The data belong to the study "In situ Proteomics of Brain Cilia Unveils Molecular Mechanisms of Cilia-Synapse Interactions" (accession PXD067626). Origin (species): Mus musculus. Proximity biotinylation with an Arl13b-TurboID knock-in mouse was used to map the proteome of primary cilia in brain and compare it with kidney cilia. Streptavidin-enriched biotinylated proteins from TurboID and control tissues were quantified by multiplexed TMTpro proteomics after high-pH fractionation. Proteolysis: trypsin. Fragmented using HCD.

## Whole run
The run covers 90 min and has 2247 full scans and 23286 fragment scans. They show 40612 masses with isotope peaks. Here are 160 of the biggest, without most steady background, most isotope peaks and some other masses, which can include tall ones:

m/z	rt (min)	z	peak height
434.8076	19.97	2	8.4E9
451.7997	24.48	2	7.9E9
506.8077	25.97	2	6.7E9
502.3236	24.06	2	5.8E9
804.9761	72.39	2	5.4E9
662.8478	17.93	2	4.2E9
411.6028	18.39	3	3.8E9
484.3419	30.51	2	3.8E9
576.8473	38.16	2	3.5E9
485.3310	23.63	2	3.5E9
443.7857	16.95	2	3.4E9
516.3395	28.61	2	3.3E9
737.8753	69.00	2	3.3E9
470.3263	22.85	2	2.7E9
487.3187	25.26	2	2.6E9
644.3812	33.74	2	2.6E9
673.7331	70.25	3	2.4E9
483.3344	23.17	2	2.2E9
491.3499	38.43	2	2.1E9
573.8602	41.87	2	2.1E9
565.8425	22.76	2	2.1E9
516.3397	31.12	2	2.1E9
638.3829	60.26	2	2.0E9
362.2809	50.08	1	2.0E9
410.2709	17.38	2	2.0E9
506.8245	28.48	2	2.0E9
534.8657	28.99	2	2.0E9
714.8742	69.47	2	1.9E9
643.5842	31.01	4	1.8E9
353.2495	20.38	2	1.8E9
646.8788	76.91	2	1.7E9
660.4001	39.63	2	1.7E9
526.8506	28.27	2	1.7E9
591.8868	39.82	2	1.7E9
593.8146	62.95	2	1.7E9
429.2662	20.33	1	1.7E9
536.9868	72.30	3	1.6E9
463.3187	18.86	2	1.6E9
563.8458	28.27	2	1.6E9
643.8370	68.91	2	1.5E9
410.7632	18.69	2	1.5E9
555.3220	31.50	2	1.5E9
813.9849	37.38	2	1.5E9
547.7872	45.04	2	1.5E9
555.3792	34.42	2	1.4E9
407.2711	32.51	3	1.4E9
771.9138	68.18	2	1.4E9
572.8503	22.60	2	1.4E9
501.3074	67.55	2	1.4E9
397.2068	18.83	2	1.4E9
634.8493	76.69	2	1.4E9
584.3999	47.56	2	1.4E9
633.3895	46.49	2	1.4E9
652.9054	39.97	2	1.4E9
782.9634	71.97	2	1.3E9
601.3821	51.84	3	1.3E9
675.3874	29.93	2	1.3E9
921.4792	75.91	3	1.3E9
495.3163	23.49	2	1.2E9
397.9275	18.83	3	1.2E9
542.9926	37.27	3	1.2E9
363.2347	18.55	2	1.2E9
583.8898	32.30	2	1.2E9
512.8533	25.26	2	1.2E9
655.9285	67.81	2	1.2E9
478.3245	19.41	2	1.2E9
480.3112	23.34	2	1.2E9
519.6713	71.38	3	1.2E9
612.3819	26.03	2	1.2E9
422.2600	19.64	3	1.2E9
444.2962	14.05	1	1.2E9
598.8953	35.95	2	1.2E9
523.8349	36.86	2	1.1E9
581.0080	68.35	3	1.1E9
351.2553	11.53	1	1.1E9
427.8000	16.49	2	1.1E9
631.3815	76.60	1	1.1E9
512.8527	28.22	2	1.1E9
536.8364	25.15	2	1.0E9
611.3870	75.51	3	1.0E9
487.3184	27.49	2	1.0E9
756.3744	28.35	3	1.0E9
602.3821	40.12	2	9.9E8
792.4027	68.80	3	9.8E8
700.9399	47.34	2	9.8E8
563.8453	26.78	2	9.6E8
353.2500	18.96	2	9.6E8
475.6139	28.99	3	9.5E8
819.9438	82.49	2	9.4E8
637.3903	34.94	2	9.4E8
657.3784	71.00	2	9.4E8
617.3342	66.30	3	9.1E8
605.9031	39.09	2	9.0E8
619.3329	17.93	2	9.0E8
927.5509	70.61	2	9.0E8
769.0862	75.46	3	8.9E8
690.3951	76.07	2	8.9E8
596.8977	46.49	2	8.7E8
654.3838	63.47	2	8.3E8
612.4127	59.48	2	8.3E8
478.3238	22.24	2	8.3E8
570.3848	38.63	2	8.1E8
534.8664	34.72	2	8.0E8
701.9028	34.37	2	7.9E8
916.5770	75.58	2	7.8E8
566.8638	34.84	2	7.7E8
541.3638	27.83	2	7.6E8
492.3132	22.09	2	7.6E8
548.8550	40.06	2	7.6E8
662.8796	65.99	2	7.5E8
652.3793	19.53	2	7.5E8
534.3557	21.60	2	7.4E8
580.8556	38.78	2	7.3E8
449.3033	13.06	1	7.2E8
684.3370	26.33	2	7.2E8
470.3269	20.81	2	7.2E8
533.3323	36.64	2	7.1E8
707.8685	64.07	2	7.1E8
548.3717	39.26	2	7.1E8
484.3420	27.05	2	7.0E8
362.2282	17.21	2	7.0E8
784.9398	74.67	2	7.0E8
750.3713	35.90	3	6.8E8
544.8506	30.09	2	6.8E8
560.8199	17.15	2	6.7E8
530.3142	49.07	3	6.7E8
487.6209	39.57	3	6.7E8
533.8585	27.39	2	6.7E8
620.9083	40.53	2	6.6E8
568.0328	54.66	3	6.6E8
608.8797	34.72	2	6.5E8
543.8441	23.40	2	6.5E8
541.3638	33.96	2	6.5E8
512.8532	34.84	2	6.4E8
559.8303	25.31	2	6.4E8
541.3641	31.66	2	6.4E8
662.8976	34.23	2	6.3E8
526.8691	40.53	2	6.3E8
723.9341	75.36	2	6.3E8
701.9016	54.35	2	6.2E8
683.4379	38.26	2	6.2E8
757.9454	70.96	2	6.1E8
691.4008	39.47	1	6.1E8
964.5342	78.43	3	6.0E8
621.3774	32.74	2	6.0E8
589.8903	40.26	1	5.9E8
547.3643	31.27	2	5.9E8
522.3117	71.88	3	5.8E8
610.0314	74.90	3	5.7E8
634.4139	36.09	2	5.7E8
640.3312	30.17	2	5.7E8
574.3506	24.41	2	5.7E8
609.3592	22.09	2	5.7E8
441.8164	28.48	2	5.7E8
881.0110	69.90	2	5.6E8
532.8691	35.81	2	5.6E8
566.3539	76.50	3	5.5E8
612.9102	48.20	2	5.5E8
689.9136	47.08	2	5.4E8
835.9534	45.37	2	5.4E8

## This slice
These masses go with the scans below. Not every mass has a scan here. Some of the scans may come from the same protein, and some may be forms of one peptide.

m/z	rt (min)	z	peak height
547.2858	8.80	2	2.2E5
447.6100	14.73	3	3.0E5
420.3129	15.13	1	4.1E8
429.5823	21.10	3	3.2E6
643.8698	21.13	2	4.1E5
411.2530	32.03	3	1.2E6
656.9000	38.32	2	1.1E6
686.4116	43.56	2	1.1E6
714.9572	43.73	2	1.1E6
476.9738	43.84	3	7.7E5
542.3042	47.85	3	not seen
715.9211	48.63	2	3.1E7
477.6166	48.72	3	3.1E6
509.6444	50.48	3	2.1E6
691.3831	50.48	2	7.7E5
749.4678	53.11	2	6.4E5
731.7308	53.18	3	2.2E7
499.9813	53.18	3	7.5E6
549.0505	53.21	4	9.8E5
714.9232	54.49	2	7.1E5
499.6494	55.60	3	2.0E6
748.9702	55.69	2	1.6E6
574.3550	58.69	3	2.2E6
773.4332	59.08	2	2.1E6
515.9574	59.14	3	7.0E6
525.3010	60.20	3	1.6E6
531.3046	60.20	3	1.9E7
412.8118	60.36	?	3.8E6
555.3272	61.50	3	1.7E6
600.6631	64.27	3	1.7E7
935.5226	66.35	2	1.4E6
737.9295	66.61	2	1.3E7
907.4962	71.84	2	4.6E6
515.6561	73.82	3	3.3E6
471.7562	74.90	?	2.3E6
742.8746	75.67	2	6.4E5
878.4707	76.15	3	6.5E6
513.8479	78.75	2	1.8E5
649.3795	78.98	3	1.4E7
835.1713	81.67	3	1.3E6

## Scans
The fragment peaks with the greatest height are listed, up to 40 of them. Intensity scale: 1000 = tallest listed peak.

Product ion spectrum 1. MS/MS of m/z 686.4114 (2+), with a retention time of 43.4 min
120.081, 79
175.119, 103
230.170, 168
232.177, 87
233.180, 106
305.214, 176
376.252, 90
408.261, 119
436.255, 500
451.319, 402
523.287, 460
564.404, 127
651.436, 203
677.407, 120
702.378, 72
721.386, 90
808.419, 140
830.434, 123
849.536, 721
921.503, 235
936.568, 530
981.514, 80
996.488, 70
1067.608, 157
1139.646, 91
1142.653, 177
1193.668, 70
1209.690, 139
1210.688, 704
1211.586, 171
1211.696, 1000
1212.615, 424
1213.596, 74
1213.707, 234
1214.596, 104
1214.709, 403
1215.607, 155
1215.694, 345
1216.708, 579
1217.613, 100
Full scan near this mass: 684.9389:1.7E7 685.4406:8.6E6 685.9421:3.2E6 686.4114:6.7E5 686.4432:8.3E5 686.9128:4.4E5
Candidate: [TMTpro]-MSPTSLK[TMTpro]
P(correct): 0.98
Alternatives: none close
Assignments:
451.32	y_1+
564.40	y_2+
651.44	y_3+
849.54	y_5+
936.57	y_6+
436.26	b_1+
523.29	b_2+
721.39	b_4+
808.42	b_5+
921.50	b_6+
408.26	a_1+
677.41	precursor-H2O++
305.21	tag ion

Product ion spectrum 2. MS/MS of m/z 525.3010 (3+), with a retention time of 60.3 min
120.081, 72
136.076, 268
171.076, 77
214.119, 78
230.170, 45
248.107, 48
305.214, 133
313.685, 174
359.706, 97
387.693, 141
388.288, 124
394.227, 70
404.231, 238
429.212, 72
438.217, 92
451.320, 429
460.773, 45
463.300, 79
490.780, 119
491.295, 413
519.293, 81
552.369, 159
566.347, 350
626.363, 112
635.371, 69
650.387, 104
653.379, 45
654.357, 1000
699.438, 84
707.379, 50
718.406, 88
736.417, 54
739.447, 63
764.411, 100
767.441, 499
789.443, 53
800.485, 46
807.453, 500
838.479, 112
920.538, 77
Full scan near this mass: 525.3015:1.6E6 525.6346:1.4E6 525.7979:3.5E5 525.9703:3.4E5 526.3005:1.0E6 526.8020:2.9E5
Candidate: [TMTpro]-WYLAT[Dehydrated]SDK[TMTpro]
P(correct): 0.80
Alternatives: [TMTpro]-WYLATS[Dehydrated]DK[TMTpro] [0.10]
Assignments under the best match:
451.32	y_1+
566.35	y_2+
653.38	y_3+
736.42	y_4+
807.45	y_5+
404.23	y_5++
920.54	y_6+
460.77	y_6++
491.30	b_1+
654.36	b_2+
767.44	b_3+
838.48	b_4+
635.37	y_3-H2O+
718.41	y_4-H2O+
359.71	y_4-H2O++
789.44	y_5-H2O+
463.30	a_1+
626.36	a_2+
739.45	a_3+
519.29	precursor-H2O+++
171.08	internal T[Dehydrated]S
136.08	immonium Y
305.21	tag ion

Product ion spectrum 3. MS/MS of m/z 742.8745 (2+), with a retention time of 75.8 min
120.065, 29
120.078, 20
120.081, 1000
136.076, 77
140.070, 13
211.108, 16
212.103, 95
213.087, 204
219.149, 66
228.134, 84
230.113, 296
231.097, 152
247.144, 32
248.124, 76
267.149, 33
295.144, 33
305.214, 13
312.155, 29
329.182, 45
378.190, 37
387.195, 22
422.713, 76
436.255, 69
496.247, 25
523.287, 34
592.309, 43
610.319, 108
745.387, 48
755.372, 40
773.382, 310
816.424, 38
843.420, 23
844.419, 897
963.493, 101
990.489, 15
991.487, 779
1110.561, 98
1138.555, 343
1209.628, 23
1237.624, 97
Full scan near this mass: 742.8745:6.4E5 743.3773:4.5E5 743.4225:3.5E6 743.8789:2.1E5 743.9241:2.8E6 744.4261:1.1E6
Candidate: [TMTpro]-MSSYAFFVQT
P(correct): 0.99
Alternatives: none close
Assignments:
120.07	y_1+
248.12	y_2+
436.26	b_1+
523.29	b_2+
610.32	b_3+
773.38	b_4+
844.42	b_5+
991.49	b_6+
1138.56	b_7+
1237.62	b_8+
230.11	y_2-H2O+
231.10	y_2-NH3+
329.18	y_3-H2O+
592.31	b_3-H2O+
755.37	b_4-H2O+
745.39	a_4+
816.42	a_5+
963.49	a_6+
1110.56	a_7+
1209.63	a_8+
219.15	internal FV-CO
228.13	internal VQ
247.14	internal FV
267.15	internal FF-CO
295.14	internal FF
120.08	immonium F
136.08	immonium Y
305.21	tag ion

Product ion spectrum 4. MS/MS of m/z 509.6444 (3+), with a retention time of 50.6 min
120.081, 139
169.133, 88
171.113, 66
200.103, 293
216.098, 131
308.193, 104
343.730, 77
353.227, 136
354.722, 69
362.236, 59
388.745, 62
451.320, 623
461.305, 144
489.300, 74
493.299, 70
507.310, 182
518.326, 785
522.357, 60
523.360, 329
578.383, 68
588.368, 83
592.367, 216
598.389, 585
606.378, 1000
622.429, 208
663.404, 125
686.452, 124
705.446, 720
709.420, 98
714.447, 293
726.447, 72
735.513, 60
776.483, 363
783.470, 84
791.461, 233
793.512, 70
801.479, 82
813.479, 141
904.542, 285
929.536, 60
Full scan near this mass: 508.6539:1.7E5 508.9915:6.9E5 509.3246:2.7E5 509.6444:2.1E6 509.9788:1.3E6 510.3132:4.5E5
Candidate: [TMTpro]-GVGPVSQFK[TMTpro]
P(correct): 0.99
Alternatives: none close
Assignments:
451.32	y_1+
598.39	y_2+
726.45	y_3+
813.48	y_4+
362.24	b_1+
461.31	b_2+
518.33	b_3+
714.45	b_5+
801.48	b_6+
929.54	b_7+
709.42	y_3-NH3+
783.47	b_6-H2O+
686.45	a_5+
120.08	immonium F

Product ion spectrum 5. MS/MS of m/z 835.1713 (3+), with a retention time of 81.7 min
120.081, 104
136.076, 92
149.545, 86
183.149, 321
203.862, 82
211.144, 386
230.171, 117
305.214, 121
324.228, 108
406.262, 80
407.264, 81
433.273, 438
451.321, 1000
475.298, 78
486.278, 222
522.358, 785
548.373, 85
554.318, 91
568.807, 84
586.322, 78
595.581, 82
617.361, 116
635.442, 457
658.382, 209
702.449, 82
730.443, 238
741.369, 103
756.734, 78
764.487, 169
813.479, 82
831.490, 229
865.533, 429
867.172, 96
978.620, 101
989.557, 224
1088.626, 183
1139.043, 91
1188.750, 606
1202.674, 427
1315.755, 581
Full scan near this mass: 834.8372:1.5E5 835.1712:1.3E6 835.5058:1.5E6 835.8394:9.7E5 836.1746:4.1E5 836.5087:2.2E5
Candidate: [TMTpro]-QPSITTGVNIPIITELAK[TMTpro]
P(correct): 0.99
Alternatives: none close
Assignments:
451.32	y_1+
522.36	y_2+
635.44	y_3+
764.49	y_4+
865.53	y_5+
978.62	y_6+
1188.75	y_8+
433.27	b_1+
617.36	b_3+
730.44	b_4+
831.49	b_5+
989.56	b_7+
1088.63	b_8+
1202.67	b_9+
1315.76	b_10+
813.48	b_5-H2O+
702.45	a_4+
183.15	internal IP-CO
211.14	internal IP
324.23	internal IPI
554.32	internal PIITE
305.21	tag ion

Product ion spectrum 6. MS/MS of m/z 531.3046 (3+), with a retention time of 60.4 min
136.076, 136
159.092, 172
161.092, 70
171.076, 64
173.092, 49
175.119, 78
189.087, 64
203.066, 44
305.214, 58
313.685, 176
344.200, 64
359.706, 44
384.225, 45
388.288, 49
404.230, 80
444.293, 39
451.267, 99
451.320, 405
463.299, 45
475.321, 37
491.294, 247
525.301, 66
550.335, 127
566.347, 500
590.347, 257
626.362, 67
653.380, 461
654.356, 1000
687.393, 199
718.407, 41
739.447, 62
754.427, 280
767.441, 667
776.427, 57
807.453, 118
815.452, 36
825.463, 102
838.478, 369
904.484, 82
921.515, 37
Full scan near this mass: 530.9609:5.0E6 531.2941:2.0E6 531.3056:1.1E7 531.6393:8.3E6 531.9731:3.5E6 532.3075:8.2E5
Candidate: [TMTpro]-WYLATSDK[TMTpro]
P(correct): 0.99
Alternatives: none close
Assignments:
451.32	y_1+
566.35	y_2+
653.38	y_3+
754.43	y_4+
825.46	y_5+
491.29	b_1+
654.36	b_2+
767.44	b_3+
838.48	b_4+
807.45	y_5-H2O+
404.23	y_5-H2O++
921.52	b_5-H2O+
463.30	a_1+
626.36	a_2+
739.45	a_3+
525.30	precursor-H2O+++
161.09	internal TS-CO
171.08	internal TS-H2O
173.09	internal AT
189.09	internal TS
203.07	internal SD
136.08	immonium Y
159.09	immonium W
305.21	tag ion

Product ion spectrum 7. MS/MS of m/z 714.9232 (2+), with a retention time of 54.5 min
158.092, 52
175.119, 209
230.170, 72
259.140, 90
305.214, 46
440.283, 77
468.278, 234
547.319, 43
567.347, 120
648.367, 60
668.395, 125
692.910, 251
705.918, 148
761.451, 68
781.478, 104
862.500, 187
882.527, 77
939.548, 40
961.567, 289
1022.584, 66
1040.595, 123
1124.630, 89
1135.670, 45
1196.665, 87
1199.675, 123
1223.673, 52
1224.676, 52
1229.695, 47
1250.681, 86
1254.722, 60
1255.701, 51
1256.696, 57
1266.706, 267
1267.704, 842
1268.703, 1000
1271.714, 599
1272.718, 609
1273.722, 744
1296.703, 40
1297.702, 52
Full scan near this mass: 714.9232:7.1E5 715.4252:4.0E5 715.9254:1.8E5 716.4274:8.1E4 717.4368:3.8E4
Candidate: [TMTpro]-YVTLTGTITR
P(correct): 0.99
Alternatives: none close
Assignments:
175.12	y_1+
547.32	y_5+
648.37	y_6+
761.45	y_7+
862.50	y_8+
961.57	y_9+
468.28	b_1+
567.35	b_2+
668.40	b_3+
781.48	b_4+
882.53	b_5+
939.55	b_6+
1040.60	b_7+
1254.72	b_9+
158.09	y_1-NH3+
259.14	y_2-NH3+
1022.58	b_7-H2O+
1135.67	b_8-H2O+
440.28	a_1+
705.92	precursor-H2O++
305.21	tag ion

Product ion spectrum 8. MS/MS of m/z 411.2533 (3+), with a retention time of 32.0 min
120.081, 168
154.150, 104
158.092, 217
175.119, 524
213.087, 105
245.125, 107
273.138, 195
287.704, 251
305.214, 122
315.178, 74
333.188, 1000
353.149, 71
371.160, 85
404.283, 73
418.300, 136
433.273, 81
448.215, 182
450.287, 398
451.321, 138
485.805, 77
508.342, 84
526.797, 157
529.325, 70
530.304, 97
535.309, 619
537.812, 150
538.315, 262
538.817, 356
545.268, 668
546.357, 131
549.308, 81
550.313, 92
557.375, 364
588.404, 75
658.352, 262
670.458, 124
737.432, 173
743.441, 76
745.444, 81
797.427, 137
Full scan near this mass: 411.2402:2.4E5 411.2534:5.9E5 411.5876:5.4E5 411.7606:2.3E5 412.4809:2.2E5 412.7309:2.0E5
Candidate: [TMTpro]-LRLPDASR
P(correct): 0.99
Alternatives: none close
Assignments:
175.12	y_1+
333.19	y_3+
448.22	y_4+
545.27	y_5+
273.14	y_5++
658.35	y_6+
418.30	b_1+
287.70	b_2++
450.29	b_5++
485.81	b_6++
529.33	b_7++
158.09	y_1-NH3+
245.13	y_2-NH3+
315.18	y_3-H2O+
797.43	y_7-NH3+
557.38	b_2-NH3+
670.46	b_3-NH3+
213.09	internal PD
305.21	tag ion

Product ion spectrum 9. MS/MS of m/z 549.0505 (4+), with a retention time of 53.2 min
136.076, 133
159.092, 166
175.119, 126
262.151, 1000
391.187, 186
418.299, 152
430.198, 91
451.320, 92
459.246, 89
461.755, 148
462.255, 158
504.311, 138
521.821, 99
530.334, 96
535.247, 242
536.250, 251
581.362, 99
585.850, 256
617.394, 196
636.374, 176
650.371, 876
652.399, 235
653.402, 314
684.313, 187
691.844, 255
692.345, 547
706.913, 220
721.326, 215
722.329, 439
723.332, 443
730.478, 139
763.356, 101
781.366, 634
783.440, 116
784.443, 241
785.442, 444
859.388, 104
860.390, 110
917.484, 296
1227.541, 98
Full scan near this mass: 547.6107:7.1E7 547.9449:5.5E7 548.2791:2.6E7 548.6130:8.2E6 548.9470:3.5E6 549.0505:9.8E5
Candidate: [TMTpro]-VLSRPNAQELPSMYQR
P(correct): 0.90
Alternatives: none close
Assignments:
175.12	y_1+
684.31	y_5+
781.37	y_6+
391.19	y_6++
521.82	b_7++
585.85	b_8++
650.37	b_9++
706.91	b_10++
763.36	y_6-H2O+
136.08	immonium Y

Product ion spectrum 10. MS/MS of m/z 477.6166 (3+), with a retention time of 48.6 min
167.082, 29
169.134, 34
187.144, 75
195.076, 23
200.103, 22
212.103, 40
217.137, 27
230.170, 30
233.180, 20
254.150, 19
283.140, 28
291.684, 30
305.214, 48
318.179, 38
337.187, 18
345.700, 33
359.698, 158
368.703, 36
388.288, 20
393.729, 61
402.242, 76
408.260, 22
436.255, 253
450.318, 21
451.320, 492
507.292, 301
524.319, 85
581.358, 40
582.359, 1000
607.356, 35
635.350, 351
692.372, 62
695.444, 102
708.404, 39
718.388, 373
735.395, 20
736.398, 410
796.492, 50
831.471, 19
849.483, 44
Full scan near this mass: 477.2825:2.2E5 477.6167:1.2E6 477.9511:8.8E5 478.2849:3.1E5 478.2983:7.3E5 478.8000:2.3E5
Candidate: [TMTpro]-MAQTIMK[TMTpro]
P(correct): 0.99
Alternatives: none close
Assignments:
451.32	y_1+
582.36	y_2+
291.68	y_2++
695.44	y_3+
796.49	y_4+
436.26	b_1+
507.29	b_2+
635.35	b_3+
736.40	b_4+
849.48	b_5+
718.39	b_4-H2O+
831.47	b_5-H2O+
408.26	a_1+
607.36	a_3+
708.40	a_4+
200.10	internal AQ
305.21	tag ion

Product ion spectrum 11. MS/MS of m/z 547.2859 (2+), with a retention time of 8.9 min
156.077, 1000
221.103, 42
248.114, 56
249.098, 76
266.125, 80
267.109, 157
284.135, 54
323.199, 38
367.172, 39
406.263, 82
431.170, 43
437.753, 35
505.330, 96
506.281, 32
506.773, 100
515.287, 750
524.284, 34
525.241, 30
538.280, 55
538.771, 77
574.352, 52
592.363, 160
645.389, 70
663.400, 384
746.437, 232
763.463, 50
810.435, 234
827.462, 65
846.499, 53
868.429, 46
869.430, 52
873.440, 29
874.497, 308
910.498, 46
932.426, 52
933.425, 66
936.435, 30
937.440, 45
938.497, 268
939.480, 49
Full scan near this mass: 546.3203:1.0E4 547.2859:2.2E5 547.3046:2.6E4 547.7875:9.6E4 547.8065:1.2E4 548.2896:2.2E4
Candidate: [TMTpro]-TVSAM[Oxidation]QH
P(correct): 0.99
Alternatives: none close
Assignments:
156.08	y_1+
284.14	y_2+
431.17	y_3+
406.26	b_1+
505.33	b_2+
592.36	b_3+
663.40	b_4+
810.44	b_5+
938.50	b_6+
266.13	y_2-H2O+
267.11	y_2-NH3+
367.17	y_3-CH4SO+
525.24	y_5-CH4SO+
574.35	b_3-H2O+
645.39	b_4-H2O+
746.44	b_5-CH4SO+
874.50	b_6-CH4SO+
910.50	a_6+
515.29	precursor-CH4SO++
538.28	precursor-H2O++
538.77	precursor-NH3++

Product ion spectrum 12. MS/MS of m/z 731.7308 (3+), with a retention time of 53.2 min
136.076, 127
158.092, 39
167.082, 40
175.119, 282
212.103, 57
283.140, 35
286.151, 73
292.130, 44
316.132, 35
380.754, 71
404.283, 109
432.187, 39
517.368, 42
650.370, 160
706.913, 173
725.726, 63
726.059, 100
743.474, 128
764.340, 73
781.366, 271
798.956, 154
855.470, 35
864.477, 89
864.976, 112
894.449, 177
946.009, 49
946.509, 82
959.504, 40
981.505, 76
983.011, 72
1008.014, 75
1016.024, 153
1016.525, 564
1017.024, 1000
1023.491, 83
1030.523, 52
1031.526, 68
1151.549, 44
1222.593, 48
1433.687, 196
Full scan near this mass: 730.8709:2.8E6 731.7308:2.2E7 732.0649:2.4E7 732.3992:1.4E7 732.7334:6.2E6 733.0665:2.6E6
Same neutral mass as scan 9, at another charge and at about the same time. Recurring here: scan 9's b_9++, b_10++, y_1+ and y_6+.
Candidate: [TMTpro]-VLSRPNAQELPSMYQR
P(correct): 0.99
Alternatives: none close
Assignments:
175.12	y_1+
781.37	y_6+
894.45	y_7+
1023.49	y_8+
1151.55	y_9+
1222.59	y_10+
1433.69	y_12+
404.28	b_1+
517.37	b_2+
380.75	b_4++
650.37	b_9++
706.91	b_10++
798.96	b_12++
864.48	b_13++
946.01	b_14++
158.09	y_1-NH3+
286.15	y_2-NH3+
764.34	y_6-NH3+
743.47	b_4-NH3+
855.47	b_13-H2O++
725.73	precursor-H2O+++
726.06	precursor-NH3+++
212.10	internal PN
283.14	internal PNA
292.13	internal YQ
316.13	internal PSM
136.08	immonium Y
864.98	b_13++ 13C
946.51	b_14++ 13C

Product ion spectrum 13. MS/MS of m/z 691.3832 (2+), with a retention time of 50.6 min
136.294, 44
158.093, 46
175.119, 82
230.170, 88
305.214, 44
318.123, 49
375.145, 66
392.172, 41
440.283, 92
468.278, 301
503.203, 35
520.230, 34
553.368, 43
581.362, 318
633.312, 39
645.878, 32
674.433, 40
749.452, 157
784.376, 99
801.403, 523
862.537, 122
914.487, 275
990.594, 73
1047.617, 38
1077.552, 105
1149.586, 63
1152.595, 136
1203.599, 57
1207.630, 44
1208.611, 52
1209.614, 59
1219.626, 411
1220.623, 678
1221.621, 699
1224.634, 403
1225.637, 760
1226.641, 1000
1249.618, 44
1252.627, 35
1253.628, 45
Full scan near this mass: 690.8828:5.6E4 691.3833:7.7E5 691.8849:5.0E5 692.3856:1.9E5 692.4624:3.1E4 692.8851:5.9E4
Candidate: [TMTpro]-YLPALQGC[Carbamidomethyl]R
P(correct): 0.99
Alternatives: none close
Assignments:
175.12	y_1+
392.17	y_3+
520.23	y_4+
633.31	y_5+
801.40	y_7+
914.49	y_8+
468.28	b_1+
581.36	b_2+
749.45	b_4+
862.54	b_5+
990.59	b_6+
1047.62	b_7+
158.09	y_1-NH3+
318.12	y_2-NH3+
375.15	y_3-NH3+
503.20	y_4-NH3+
784.38	y_7-NH3+
440.28	a_1+
553.37	a_2+
305.21	tag ion

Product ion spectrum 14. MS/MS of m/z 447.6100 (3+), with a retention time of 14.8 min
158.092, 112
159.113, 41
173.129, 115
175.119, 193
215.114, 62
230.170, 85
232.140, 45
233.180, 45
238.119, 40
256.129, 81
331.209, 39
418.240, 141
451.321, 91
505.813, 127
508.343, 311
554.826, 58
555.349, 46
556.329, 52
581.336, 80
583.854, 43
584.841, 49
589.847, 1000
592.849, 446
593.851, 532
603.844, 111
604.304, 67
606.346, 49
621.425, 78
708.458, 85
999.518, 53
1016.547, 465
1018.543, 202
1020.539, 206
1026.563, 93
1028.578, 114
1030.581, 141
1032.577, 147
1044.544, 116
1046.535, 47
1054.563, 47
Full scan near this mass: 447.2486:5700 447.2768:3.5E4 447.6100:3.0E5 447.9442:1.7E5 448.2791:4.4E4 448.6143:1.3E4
Candidate: [TMTpro]-K[TMTpro]GESVGR
P(correct): 0.90
Alternatives: none close
Assignments:
175.12	y_1+
232.14	y_2+
331.21	y_3+
418.24	y_4+
604.30	y_6+
505.81	b_4++
555.35	b_5++
583.85	b_6++
158.09	y_1-NH3+
215.11	y_2-NH3+

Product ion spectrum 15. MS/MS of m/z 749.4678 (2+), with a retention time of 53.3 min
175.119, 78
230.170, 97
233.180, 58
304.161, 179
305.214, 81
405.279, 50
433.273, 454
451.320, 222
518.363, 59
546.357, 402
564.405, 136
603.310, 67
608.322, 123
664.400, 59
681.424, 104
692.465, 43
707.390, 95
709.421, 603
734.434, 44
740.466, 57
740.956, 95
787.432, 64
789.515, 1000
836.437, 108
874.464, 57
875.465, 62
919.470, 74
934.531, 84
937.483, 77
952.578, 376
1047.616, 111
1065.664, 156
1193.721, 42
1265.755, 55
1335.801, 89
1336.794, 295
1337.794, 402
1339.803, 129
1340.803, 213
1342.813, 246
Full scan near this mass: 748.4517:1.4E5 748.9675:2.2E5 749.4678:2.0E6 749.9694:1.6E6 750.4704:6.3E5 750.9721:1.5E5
Candidate: [TMTpro]-QIYPQLK[TMTpro]
P(correct): 0.99
Alternatives: none close
Assignments:
451.32	y_1+
564.41	y_2+
692.47	y_3+
789.52	y_4+
952.58	y_5+
1065.66	y_6+
433.27	b_1+
546.36	b_2+
709.42	b_3+
934.53	b_5+
1047.62	b_6+
405.28	a_1+
518.36	a_2+
681.42	a_3+
740.47	precursor-H2O++
740.96	precursor-NH3++
305.21	tag ion

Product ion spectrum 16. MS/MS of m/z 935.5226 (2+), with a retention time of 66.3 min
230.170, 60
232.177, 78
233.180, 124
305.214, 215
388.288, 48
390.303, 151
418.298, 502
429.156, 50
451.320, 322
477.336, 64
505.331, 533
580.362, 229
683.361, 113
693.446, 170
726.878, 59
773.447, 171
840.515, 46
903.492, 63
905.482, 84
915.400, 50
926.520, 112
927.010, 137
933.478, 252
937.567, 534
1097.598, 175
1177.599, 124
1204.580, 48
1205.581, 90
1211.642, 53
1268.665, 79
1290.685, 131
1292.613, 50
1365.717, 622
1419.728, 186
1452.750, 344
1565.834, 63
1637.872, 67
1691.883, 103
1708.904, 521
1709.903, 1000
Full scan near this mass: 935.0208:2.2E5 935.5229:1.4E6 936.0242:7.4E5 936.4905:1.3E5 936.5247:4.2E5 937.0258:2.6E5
Candidate: [TMTpro]-LSPGNC[Carbamidomethyl]PFLEK[TMTpro]
P(correct): 0.99
Alternatives: none close
Assignments:
451.32	y_1+
580.36	y_2+
693.45	y_3+
840.52	y_4+
937.57	y_5+
1097.60	y_6+
1211.64	y_7+
1268.67	y_8+
1365.72	y_9+
683.36	y_9++
1452.75	y_10+
726.88	y_10++
418.30	b_1+
505.33	b_2+
773.45	b_5+
933.48	b_6+
1177.60	b_8+
1290.69	b_9+
1419.73	b_10+
390.30	a_1+
477.34	a_2+
905.48	a_6+
926.52	precursor-H2O++
927.01	precursor-NH3++
429.16	internal PGNC[Carbamidomethyl]
305.21	tag ion

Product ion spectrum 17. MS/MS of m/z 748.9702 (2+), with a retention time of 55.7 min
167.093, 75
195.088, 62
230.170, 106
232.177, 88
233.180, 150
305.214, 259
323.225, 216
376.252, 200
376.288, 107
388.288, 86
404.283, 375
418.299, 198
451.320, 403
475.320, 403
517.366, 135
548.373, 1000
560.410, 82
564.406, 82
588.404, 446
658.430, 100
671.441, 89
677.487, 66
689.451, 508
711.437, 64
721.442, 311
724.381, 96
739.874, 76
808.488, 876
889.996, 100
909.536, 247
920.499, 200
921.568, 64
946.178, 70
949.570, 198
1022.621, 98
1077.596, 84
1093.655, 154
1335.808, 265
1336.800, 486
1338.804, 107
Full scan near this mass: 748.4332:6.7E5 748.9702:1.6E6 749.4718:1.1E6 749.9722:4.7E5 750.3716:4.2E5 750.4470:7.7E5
Candidate: [TMTpro]-VALTPYPK[TMTpro]
P(correct): 0.99
Alternatives: none close
Assignments:
451.32	y_1+
548.37	y_2+
711.44	y_3+
808.49	y_4+
909.54	y_5+
1022.62	y_6+
1093.66	y_7+
404.28	b_1+
475.32	b_2+
588.40	b_3+
689.45	b_4+
949.57	b_6+
671.44	b_4-H2O+
376.29	a_1+
560.41	a_3+
921.57	a_6+
305.21	tag ion

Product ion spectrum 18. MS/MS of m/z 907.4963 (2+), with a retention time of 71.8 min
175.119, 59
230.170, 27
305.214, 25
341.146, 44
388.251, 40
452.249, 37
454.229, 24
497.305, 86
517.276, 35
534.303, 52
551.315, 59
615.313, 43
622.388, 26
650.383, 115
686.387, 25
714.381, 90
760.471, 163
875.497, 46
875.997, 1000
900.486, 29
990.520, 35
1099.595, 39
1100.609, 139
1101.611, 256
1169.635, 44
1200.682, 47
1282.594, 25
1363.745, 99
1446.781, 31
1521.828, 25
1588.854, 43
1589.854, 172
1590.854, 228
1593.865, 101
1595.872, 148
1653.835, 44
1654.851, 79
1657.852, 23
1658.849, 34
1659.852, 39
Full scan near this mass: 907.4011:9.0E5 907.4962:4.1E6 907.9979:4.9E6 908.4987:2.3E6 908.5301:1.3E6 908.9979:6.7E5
Candidate: [TMTpro]-M[Oxidation]YVPQDLLPVYR
P(correct): 0.99
Alternatives: none close
Assignments:
175.12	y_1+
534.30	y_4+
760.47	y_6+
875.50	y_7+
1100.61	y_9+
452.25	b_1+
615.31	b_2+
714.38	b_3+
517.28	y_4-NH3+
551.32	b_2-CH4SO+
650.38	b_3-CH4SO+
990.52	b_6-CH4SO+
686.39	a_3+
305.21	tag ion

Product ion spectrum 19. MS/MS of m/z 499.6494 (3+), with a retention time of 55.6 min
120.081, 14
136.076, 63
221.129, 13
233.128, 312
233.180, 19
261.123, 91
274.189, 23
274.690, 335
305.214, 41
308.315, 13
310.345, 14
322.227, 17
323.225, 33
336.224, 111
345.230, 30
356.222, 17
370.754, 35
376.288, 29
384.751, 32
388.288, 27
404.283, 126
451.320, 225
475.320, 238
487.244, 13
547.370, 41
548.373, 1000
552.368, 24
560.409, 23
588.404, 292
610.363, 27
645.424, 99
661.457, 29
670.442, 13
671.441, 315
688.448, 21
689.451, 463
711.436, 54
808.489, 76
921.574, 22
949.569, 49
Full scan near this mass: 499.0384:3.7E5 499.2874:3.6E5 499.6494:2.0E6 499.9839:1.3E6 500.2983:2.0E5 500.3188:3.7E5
The same neutral mass as scan 17, at another charge and at about the same time. Recurring here: scan 17's b_2+, b_3+, b_4+, b_6+, y_1+, y_2+, y_3+ and y_4+.
Candidate: [TMTpro]-VALTPYPK[TMTpro]
P(correct): 0.99
Alternatives: none close
Assignments:
451.32	y_1+
548.37	y_2+
274.69	y_2++
711.44	y_3+
356.22	y_3++
808.49	y_4+
404.28	b_1+
475.32	b_2+
588.40	b_3+
689.45	b_4+
949.57	b_6+
671.44	b_4-H2O+
376.29	a_1+
560.41	a_3+
661.46	a_4+
921.57	a_6+
233.13	internal PY-CO
261.12	internal PY
136.08	immonium Y
305.21	tag ion

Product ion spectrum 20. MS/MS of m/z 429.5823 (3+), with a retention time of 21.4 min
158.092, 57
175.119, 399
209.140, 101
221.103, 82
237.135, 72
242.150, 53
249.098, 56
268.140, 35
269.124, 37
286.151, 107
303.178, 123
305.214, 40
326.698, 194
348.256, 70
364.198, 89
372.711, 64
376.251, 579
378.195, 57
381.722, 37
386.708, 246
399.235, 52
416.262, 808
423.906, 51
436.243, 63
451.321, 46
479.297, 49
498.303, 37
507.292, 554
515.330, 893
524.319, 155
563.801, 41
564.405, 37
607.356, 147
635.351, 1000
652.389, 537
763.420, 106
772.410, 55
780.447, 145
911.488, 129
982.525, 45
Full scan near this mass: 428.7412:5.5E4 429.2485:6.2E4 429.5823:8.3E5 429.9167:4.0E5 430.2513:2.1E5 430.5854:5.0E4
Candidate: [TMTpro]-AMQHVLQR
P(correct): 0.99
Alternatives: none close
Assignments:
175.12	y_1+
303.18	y_2+
416.26	y_3+
515.33	y_4+
652.39	y_5+
326.70	y_5++
780.45	y_6+
911.49	y_7+
376.25	b_1+
507.29	b_2+
635.35	b_3+
772.41	b_4+
386.71	b_4++
436.24	b_5++
158.09	y_1-NH3+
286.15	y_2-NH3+
399.24	y_3-NH3+
498.30	y_4-NH3+
763.42	y_6-NH3+
378.20	b_4-NH3++
348.26	a_1+
479.30	a_2+
607.36	a_3+
423.91	precursor-NH3+++
209.14	internal HV-CO
237.14	internal HV
242.15	internal LQ
305.21	tag ion

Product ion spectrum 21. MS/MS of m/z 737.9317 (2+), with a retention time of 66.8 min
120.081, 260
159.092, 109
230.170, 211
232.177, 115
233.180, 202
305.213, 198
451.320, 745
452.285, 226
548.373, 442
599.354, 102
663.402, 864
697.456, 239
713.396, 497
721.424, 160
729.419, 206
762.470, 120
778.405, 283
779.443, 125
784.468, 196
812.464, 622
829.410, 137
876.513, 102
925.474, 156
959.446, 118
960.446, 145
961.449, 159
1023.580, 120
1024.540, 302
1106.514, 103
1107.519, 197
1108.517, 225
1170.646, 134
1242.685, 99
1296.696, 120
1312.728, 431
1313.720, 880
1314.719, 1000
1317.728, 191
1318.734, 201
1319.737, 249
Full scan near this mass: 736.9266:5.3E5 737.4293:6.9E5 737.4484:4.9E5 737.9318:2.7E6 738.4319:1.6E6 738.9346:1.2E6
Candidate: [TMTpro]-FFNVPDK[TMTpro]
P(correct): 0.98
Alternatives: none close
Assignments:
451.32	y_1+
663.40	y_3+
762.47	y_4+
876.51	y_5+
1023.58	y_6+
452.29	b_1+
599.35	b_2+
713.40	b_3+
812.46	b_4+
1024.54	b_6+
784.47	a_4+
729.42	precursor-NH3++
120.08	immonium F
305.21	tag ion

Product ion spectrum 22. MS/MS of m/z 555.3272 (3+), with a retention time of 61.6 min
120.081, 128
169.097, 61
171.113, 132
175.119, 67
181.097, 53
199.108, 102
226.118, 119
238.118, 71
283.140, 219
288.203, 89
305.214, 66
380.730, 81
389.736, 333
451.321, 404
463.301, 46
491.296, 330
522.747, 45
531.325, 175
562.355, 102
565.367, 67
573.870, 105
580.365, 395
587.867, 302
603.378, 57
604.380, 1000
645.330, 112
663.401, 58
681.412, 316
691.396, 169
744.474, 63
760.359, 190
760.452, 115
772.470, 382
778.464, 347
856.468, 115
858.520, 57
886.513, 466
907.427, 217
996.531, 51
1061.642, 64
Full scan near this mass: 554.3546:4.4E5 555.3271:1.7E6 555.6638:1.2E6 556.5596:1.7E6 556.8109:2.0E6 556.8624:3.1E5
Candidate: [TMTpro]-WLPANPTEK[TMTpro]
P(correct): 0.99
Alternatives: none close
Assignments:
451.32	y_1+
580.37	y_2+
681.41	y_3+
778.46	y_4+
389.74	y_4++
491.30	b_1+
604.38	b_2+
772.47	b_4+
886.51	b_5+
562.36	y_2-H2O+
663.40	y_3-H2O+
760.45	y_4-H2O+
380.73	y_4-H2O++
463.30	a_1+
744.47	a_4+
858.52	a_5+
169.10	internal PA
171.11	internal PT-CO
181.10	internal PT-H2O
199.11	internal PT
283.14	internal PAN
305.21	tag ion

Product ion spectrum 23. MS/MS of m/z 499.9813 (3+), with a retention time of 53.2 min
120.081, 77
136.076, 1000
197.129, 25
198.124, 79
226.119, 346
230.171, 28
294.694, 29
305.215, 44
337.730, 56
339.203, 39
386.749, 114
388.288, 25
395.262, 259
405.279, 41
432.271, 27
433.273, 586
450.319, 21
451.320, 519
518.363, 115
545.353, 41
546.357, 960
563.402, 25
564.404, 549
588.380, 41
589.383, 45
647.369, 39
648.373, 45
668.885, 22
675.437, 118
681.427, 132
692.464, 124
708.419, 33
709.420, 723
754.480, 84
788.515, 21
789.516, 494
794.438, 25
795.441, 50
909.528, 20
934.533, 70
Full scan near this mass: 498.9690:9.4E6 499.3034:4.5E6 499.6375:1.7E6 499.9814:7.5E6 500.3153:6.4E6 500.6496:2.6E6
The same neutral mass as scan 15, at another charge and at about the same time. Recurring here: scan 15's b_1+, b_2+, b_3+, b_5+, y_1+, y_2+, y_3+ and y_4+.
Candidate: [TMTpro]-QIYPQLK[TMTpro]
P(correct): 0.99
Alternatives: none close
Assignments:
451.32	y_1+
564.40	y_2+
692.46	y_3+
789.52	y_4+
395.26	y_4++
433.27	b_1+
546.36	b_2+
709.42	b_3+
934.53	b_5+
675.44	y_3-NH3+
386.75	y_4-NH3++
405.28	a_1+
518.36	a_2+
681.43	a_3+
198.12	internal PQ-CO
226.12	internal PQ
339.20	internal PQL
136.08	immonium Y
305.22	tag ion

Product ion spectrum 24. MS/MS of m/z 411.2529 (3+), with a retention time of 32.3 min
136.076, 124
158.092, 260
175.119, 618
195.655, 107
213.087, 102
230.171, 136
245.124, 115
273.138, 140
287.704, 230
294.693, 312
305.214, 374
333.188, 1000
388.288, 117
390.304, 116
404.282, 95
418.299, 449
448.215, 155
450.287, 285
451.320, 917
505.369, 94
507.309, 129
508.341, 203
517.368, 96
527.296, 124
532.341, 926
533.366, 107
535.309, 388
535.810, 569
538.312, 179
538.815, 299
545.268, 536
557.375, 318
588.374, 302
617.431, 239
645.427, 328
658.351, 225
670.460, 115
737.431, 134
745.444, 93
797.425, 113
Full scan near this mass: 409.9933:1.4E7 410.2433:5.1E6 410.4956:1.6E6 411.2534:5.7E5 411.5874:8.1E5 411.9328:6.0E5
Same precursor as scan 8 and at about the same time. The peaks in common include that scan's b_2++, b_5++, y_1+, y_3+, y_4+, y_5+, y_5++ and y_6+.
Candidate: [TMTpro]-LRLPDASR
P(correct): 0.99
Alternatives: none close
Assignments:
175.12	y_1+
333.19	y_3+
448.22	y_4+
545.27	y_5+
273.14	y_5++
658.35	y_6+
418.30	b_1+
287.70	b_2++
450.29	b_5++
158.09	y_1-NH3+
245.12	y_2-NH3+
797.43	y_7-NH3+
557.38	b_2-NH3+
670.46	b_3-NH3+
390.30	a_1+
213.09	internal PD
305.21	tag ion

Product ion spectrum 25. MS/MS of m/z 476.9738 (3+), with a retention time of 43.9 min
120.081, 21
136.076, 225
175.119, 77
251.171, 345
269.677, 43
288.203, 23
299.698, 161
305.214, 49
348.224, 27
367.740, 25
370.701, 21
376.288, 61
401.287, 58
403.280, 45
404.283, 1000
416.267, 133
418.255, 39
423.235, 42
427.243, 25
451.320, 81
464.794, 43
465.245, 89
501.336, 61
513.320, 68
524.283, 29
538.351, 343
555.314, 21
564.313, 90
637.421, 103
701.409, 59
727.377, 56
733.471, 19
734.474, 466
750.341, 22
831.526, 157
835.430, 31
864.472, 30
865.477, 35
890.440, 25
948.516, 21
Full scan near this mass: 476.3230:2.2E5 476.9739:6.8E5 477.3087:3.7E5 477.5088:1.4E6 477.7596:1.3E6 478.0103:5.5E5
Candidate: [TMTpro]-VPPPPVSK[TMTpro]
P(correct): 0.99
Alternatives: none close
Assignments:
451.32	y_1+
538.35	y_2+
269.68	y_2++
637.42	y_3+
734.47	y_4+
367.74	y_4++
831.53	y_5+
416.27	y_5++
464.79	y_6++
513.32	y_7++
404.28	b_1+
501.34	b_2+
376.29	a_1+
305.21	tag ion

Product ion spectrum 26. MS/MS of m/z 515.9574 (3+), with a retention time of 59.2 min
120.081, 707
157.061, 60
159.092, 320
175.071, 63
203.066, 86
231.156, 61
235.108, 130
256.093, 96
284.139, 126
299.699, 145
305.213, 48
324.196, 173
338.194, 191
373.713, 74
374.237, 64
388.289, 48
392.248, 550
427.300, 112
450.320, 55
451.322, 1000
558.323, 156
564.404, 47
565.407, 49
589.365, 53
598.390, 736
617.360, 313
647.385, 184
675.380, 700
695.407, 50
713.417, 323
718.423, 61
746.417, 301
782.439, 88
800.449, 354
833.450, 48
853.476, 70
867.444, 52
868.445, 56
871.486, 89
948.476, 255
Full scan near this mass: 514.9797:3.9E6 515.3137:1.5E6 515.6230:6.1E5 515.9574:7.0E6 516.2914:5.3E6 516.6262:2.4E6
Candidate: [TMTpro]-SPWASDFK[TMTpro]
P(correct): 0.99
Alternatives: none close
Assignments:
451.32	y_1+
598.39	y_2+
299.70	y_2++
713.42	y_3+
800.45	y_4+
871.49	y_5+
392.25	b_1+
675.38	b_3+
746.42	b_4+
833.45	b_5+
948.48	b_6+
695.41	y_3-H2O+
782.44	y_4-H2O+
853.48	y_5-H2O+
647.39	a_3+
718.42	a_4+
175.07	internal SD-CO
203.07	internal SD
284.14	internal PW
120.08	immonium F
159.09	immonium W
305.21	tag ion

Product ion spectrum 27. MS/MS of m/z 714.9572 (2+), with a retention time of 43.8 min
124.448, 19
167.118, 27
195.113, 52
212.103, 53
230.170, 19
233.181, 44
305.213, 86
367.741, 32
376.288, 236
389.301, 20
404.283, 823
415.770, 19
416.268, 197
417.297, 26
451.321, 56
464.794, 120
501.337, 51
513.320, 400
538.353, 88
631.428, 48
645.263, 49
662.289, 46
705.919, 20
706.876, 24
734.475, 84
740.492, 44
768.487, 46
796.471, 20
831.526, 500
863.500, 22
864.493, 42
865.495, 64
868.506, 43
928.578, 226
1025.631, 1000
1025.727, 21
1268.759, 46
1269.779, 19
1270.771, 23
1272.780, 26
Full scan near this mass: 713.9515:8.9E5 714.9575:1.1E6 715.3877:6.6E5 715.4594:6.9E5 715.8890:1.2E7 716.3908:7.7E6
The same neutral mass as scan 25, at another charge and at about the same time. Recurring here: scan 25's y_1+, y_2+, y_4+, y_4++, y_5+, y_5++, y_6++ and y_7++.
Candidate: [TMTpro]-VPPPPVSK[TMTpro]
P(correct): 0.99
Alternatives: none close
Assignments:
451.32	y_1+
538.35	y_2+
734.48	y_4+
367.74	y_4++
831.53	y_5+
416.27	y_5++
928.58	y_6+
464.79	y_6++
1025.63	y_7+
513.32	y_7++
404.28	b_1+
501.34	b_2+
376.29	a_1+
167.12	internal PP-CO
195.11	internal PP
305.21	tag ion

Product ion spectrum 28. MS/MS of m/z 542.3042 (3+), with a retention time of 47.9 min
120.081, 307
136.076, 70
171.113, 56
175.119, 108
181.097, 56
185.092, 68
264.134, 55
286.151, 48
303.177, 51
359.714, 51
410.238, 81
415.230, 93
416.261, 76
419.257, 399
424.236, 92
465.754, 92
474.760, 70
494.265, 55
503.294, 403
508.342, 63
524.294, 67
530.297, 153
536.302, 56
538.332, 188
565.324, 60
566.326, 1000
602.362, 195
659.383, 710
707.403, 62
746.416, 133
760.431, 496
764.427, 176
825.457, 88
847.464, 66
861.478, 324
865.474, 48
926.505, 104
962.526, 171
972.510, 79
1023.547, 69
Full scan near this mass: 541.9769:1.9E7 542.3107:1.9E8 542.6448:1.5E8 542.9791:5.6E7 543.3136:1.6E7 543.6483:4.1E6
Candidate: [TMTpro]-NFPTTTGVSLQR
P(correct): 0.99
Alternatives: none close
Assignments:
175.12	y_1+
303.18	y_2+
416.26	y_3+
503.29	y_4+
602.36	y_5+
659.38	y_6+
760.43	y_7+
861.48	y_8+
962.53	y_9+
530.30	y_10++
419.26	b_1+
566.33	b_2+
764.43	b_4+
865.47	b_5+
1023.55	b_7+
286.15	y_2-NH3+
746.42	b_4-H2O+
847.46	b_5-H2O+
538.33	a_2+
536.30	precursor-H2O+++
120.08	immonium F

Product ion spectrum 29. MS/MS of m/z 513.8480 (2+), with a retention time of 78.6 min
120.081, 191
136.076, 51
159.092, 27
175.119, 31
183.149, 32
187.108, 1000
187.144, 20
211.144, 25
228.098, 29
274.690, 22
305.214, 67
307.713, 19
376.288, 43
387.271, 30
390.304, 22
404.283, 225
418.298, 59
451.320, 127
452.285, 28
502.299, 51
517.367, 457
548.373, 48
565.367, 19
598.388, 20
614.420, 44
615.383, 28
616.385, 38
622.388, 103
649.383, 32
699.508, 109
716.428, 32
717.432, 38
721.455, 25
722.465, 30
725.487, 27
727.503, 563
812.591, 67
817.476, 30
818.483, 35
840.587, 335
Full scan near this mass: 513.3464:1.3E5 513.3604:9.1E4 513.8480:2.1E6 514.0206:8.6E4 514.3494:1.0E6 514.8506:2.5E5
Candidate: [TMTpro]-VLPIIPA
P(correct): 0.45
Alternatives: [TMTpro]-VIPILPA [0.45]
Assignments under the best match:
187.11	y_2+
404.28	b_1+
517.37	b_2+
614.42	b_3+
727.50	b_4+
840.59	b_5+
376.29	a_1+
699.51	a_4+
812.59	a_5+
183.15	internal LP-CO
211.14	internal LP
305.21	tag ion

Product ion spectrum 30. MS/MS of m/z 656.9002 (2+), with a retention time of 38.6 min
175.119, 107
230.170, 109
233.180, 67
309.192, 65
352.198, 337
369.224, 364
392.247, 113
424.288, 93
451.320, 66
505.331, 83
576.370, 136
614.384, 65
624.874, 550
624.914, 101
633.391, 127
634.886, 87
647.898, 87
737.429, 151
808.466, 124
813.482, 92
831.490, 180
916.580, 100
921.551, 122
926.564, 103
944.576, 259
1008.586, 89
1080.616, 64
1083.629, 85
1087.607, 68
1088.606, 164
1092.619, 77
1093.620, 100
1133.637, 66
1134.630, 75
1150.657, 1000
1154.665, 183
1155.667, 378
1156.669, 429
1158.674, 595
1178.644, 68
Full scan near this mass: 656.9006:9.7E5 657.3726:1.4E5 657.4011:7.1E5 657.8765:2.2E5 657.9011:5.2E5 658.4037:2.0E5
Candidate: [TMTpro]-SLAGPTIPPR
P(correct): 0.99
Alternatives: none close
Assignments:
175.12	y_1+
369.22	y_3+
737.43	y_7+
808.47	y_8+
921.55	y_9+
392.25	b_1+
505.33	b_2+
576.37	b_3+
633.39	b_4+
831.49	b_6+
944.58	b_7+
352.20	y_3-NH3+
813.48	b_6-H2O+
926.56	b_7-H2O+
916.58	a_7+
647.90	precursor-H2O++

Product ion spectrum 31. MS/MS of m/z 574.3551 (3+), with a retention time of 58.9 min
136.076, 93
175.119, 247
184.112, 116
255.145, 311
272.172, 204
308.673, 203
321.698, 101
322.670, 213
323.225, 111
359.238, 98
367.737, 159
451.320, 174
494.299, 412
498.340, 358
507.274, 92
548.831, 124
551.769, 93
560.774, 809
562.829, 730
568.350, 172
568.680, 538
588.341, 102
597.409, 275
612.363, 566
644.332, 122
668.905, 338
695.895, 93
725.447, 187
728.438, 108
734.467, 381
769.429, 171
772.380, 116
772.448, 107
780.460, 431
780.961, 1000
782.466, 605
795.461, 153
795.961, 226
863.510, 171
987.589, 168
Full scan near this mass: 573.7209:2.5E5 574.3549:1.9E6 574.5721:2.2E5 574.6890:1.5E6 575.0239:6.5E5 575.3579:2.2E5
Candidate: [TMTpro]-RVNAIEHVIIPR
P(correct): 0.99
Alternatives: none close
Assignments:
175.12	y_1+
272.17	y_2+
498.34	y_4+
597.41	y_5+
734.47	y_6+
367.74	y_6++
863.51	y_7+
987.59	b_6+
494.30	b_6++
562.83	b_7++
612.36	b_8++
668.91	b_9++
725.45	b_10++
255.15	y_2-NH3+
728.44	b_4-NH3+
568.35	precursor-H2O+++
568.68	precursor-NH3+++

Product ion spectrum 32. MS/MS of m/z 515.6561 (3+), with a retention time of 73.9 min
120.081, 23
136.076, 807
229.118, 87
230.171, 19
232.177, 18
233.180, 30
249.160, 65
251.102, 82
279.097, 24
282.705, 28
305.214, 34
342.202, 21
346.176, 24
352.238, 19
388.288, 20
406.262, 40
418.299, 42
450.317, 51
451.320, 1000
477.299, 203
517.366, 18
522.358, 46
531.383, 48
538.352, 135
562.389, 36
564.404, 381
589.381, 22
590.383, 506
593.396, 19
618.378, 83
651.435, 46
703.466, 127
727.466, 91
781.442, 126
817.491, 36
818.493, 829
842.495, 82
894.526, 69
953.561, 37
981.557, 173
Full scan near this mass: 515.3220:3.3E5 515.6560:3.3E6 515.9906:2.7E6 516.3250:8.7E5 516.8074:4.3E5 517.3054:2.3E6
Candidate: [TMTpro]-TALLDYIK[TMTpro]
P(correct): 0.99
Alternatives: none close
Assignments:
451.32	y_1+
564.40	y_2+
282.71	y_2++
727.47	y_3+
842.50	y_4+
406.26	b_1+
477.30	b_2+
590.38	b_3+
703.47	b_4+
818.49	b_5+
981.56	b_6+
562.39	a_3+
953.56	a_6+
229.12	internal LD
251.10	internal DY-CO
279.10	internal DY
342.20	internal LLD
136.08	immonium Y
305.21	tag ion

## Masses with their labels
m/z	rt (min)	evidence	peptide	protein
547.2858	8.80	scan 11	[TMTpro]-TVSAM[Oxidation]QH	Pdxk
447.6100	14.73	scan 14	[TMTpro]-K[TMTpro]GESVGR	Map1a
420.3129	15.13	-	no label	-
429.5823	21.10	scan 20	[TMTpro]-AMQHVLQR	Pdxk
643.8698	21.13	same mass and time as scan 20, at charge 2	[TMTpro]-AMQHVLQR	Pdxk
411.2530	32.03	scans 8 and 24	[TMTpro]-LRLPDASR	Map1a
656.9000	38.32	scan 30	[TMTpro]-SLAGPTIPPR	Map1a
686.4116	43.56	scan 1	[TMTpro]-MSPTSLK[TMTpro]	Hibch
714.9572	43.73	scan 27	[TMTpro]-VPPPPVSK[TMTpro]	Arhgap21
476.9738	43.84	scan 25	[TMTpro]-VPPPPVSK[TMTpro]	Arhgap21
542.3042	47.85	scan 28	[TMTpro]-NFPTTTGVSLQR	Arhgap21
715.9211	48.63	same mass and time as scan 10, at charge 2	[TMTpro]-MAQTIMK[TMTpro]	Atp6v1d
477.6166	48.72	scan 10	[TMTpro]-MAQTIMK[TMTpro]	Atp6v1d
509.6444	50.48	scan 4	[TMTpro]-GVGPVSQFK[TMTpro]	Arhgap21
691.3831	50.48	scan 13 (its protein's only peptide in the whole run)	[TMTpro]-YLPALQGC[Carbamidomethyl]R	Cdk11b (rests on one peptide)
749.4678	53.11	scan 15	[TMTpro]-QIYPQLK[TMTpro]	Hibch
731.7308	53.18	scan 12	[TMTpro]-VLSRPNAQELPSMYQR	Phb2
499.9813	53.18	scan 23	[TMTpro]-QIYPQLK[TMTpro]	Hibch
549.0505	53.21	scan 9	[TMTpro]-VLSRPNAQELPSMYQR	Phb2
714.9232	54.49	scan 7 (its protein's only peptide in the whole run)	[TMTpro]-YVTLTGTITR	Tmem169 (rests on one peptide)
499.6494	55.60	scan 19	[TMTpro]-VALTPYPK[TMTpro]	Spg11
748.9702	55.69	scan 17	[TMTpro]-VALTPYPK[TMTpro]	Spg11
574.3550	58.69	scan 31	[TMTpro]-RVNAIEHVIIPR	Atp6v1d
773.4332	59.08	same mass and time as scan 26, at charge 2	[TMTpro]-SPWASDFK[TMTpro]	Map1a
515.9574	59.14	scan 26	[TMTpro]-SPWASDFK[TMTpro]	Map1a
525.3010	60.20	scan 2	[TMTpro]-WYLAT[Dehydrated]SDK[TMTpro] (site uncertain)	Ap1s1
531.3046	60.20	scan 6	[TMTpro]-WYLATSDK[TMTpro]	Ap1s1
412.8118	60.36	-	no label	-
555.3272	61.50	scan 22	[TMTpro]-WLPANPTEK[TMTpro]	Map1a
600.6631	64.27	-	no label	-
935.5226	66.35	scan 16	[TMTpro]-LSPGNC[Carbamidomethyl]PFLEK[TMTpro]	Spg11
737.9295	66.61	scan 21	[TMTpro]-FFNVPDK[TMTpro]	Map1a
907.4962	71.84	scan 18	[TMTpro]-M[Oxidation]YVPQDLLPVYR	Pdxk
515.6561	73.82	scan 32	[TMTpro]-TALLDYIK[TMTpro]	Spg11
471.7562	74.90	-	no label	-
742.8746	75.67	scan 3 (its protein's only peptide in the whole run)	[TMTpro]-MSSYAFFVQT	Hmgb1 (or a close relative) (rests on one peptide)
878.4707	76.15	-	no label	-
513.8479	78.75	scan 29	[TMTpro]-VLPIIPA (I or L uncertain)	Spg11 (or a close relative)
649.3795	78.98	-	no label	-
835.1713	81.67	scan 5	[TMTpro]-QPSITTGVNIPIITELAK[TMTpro]	Kcnma1

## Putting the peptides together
- Scans 1, 15 and 23: 2 peptides of 3-hydroxyisobutyryl-CoA hydrolase, mitochondrial (Hibch, Q8QZS1). These scans cover residues 66-72 and 301-307 of its 385 residues.
- Scans 4, 25, 27 and 28: 3 peptides of Rho GTPase-activating protein 21 (Arhgap21, Q6DFV3). These scans cover residues 570-578, 592-603 and 622-629 of its 1945 residues.
- Scans 8, 14, 21, 22, 24, 26 and 30: 6 peptides of Microtubule-associated protein 1A (Map1a, Q9QYR6). These scans cover residues 136-150, 253-261, 923-929, 1720-1727 and 2008-2017 of its 2776 residues.
- Scans 10 and 31: 2 peptides of V-type proton ATPase subunit D (Atp6v1d, P57746). These scans cover residues 14-20 and 168-179 of its 247 residues.
- Scans 11, 18 and 20: 3 peptides of Pyridoxal kinase (Pdxk, Q8K183). These scans cover residues 126-137 and 259-269 of its 312 residues.
- Scans 16, 17, 19, 29 and 32: 4 peptides of Spatacsin (Spg11, Q3UHA3). These scans cover residues 1006-1016, 1110-1117, 1575-1581 and 2188-2195 of its 2430 residues. 1 of the peptides could also come from a close relative.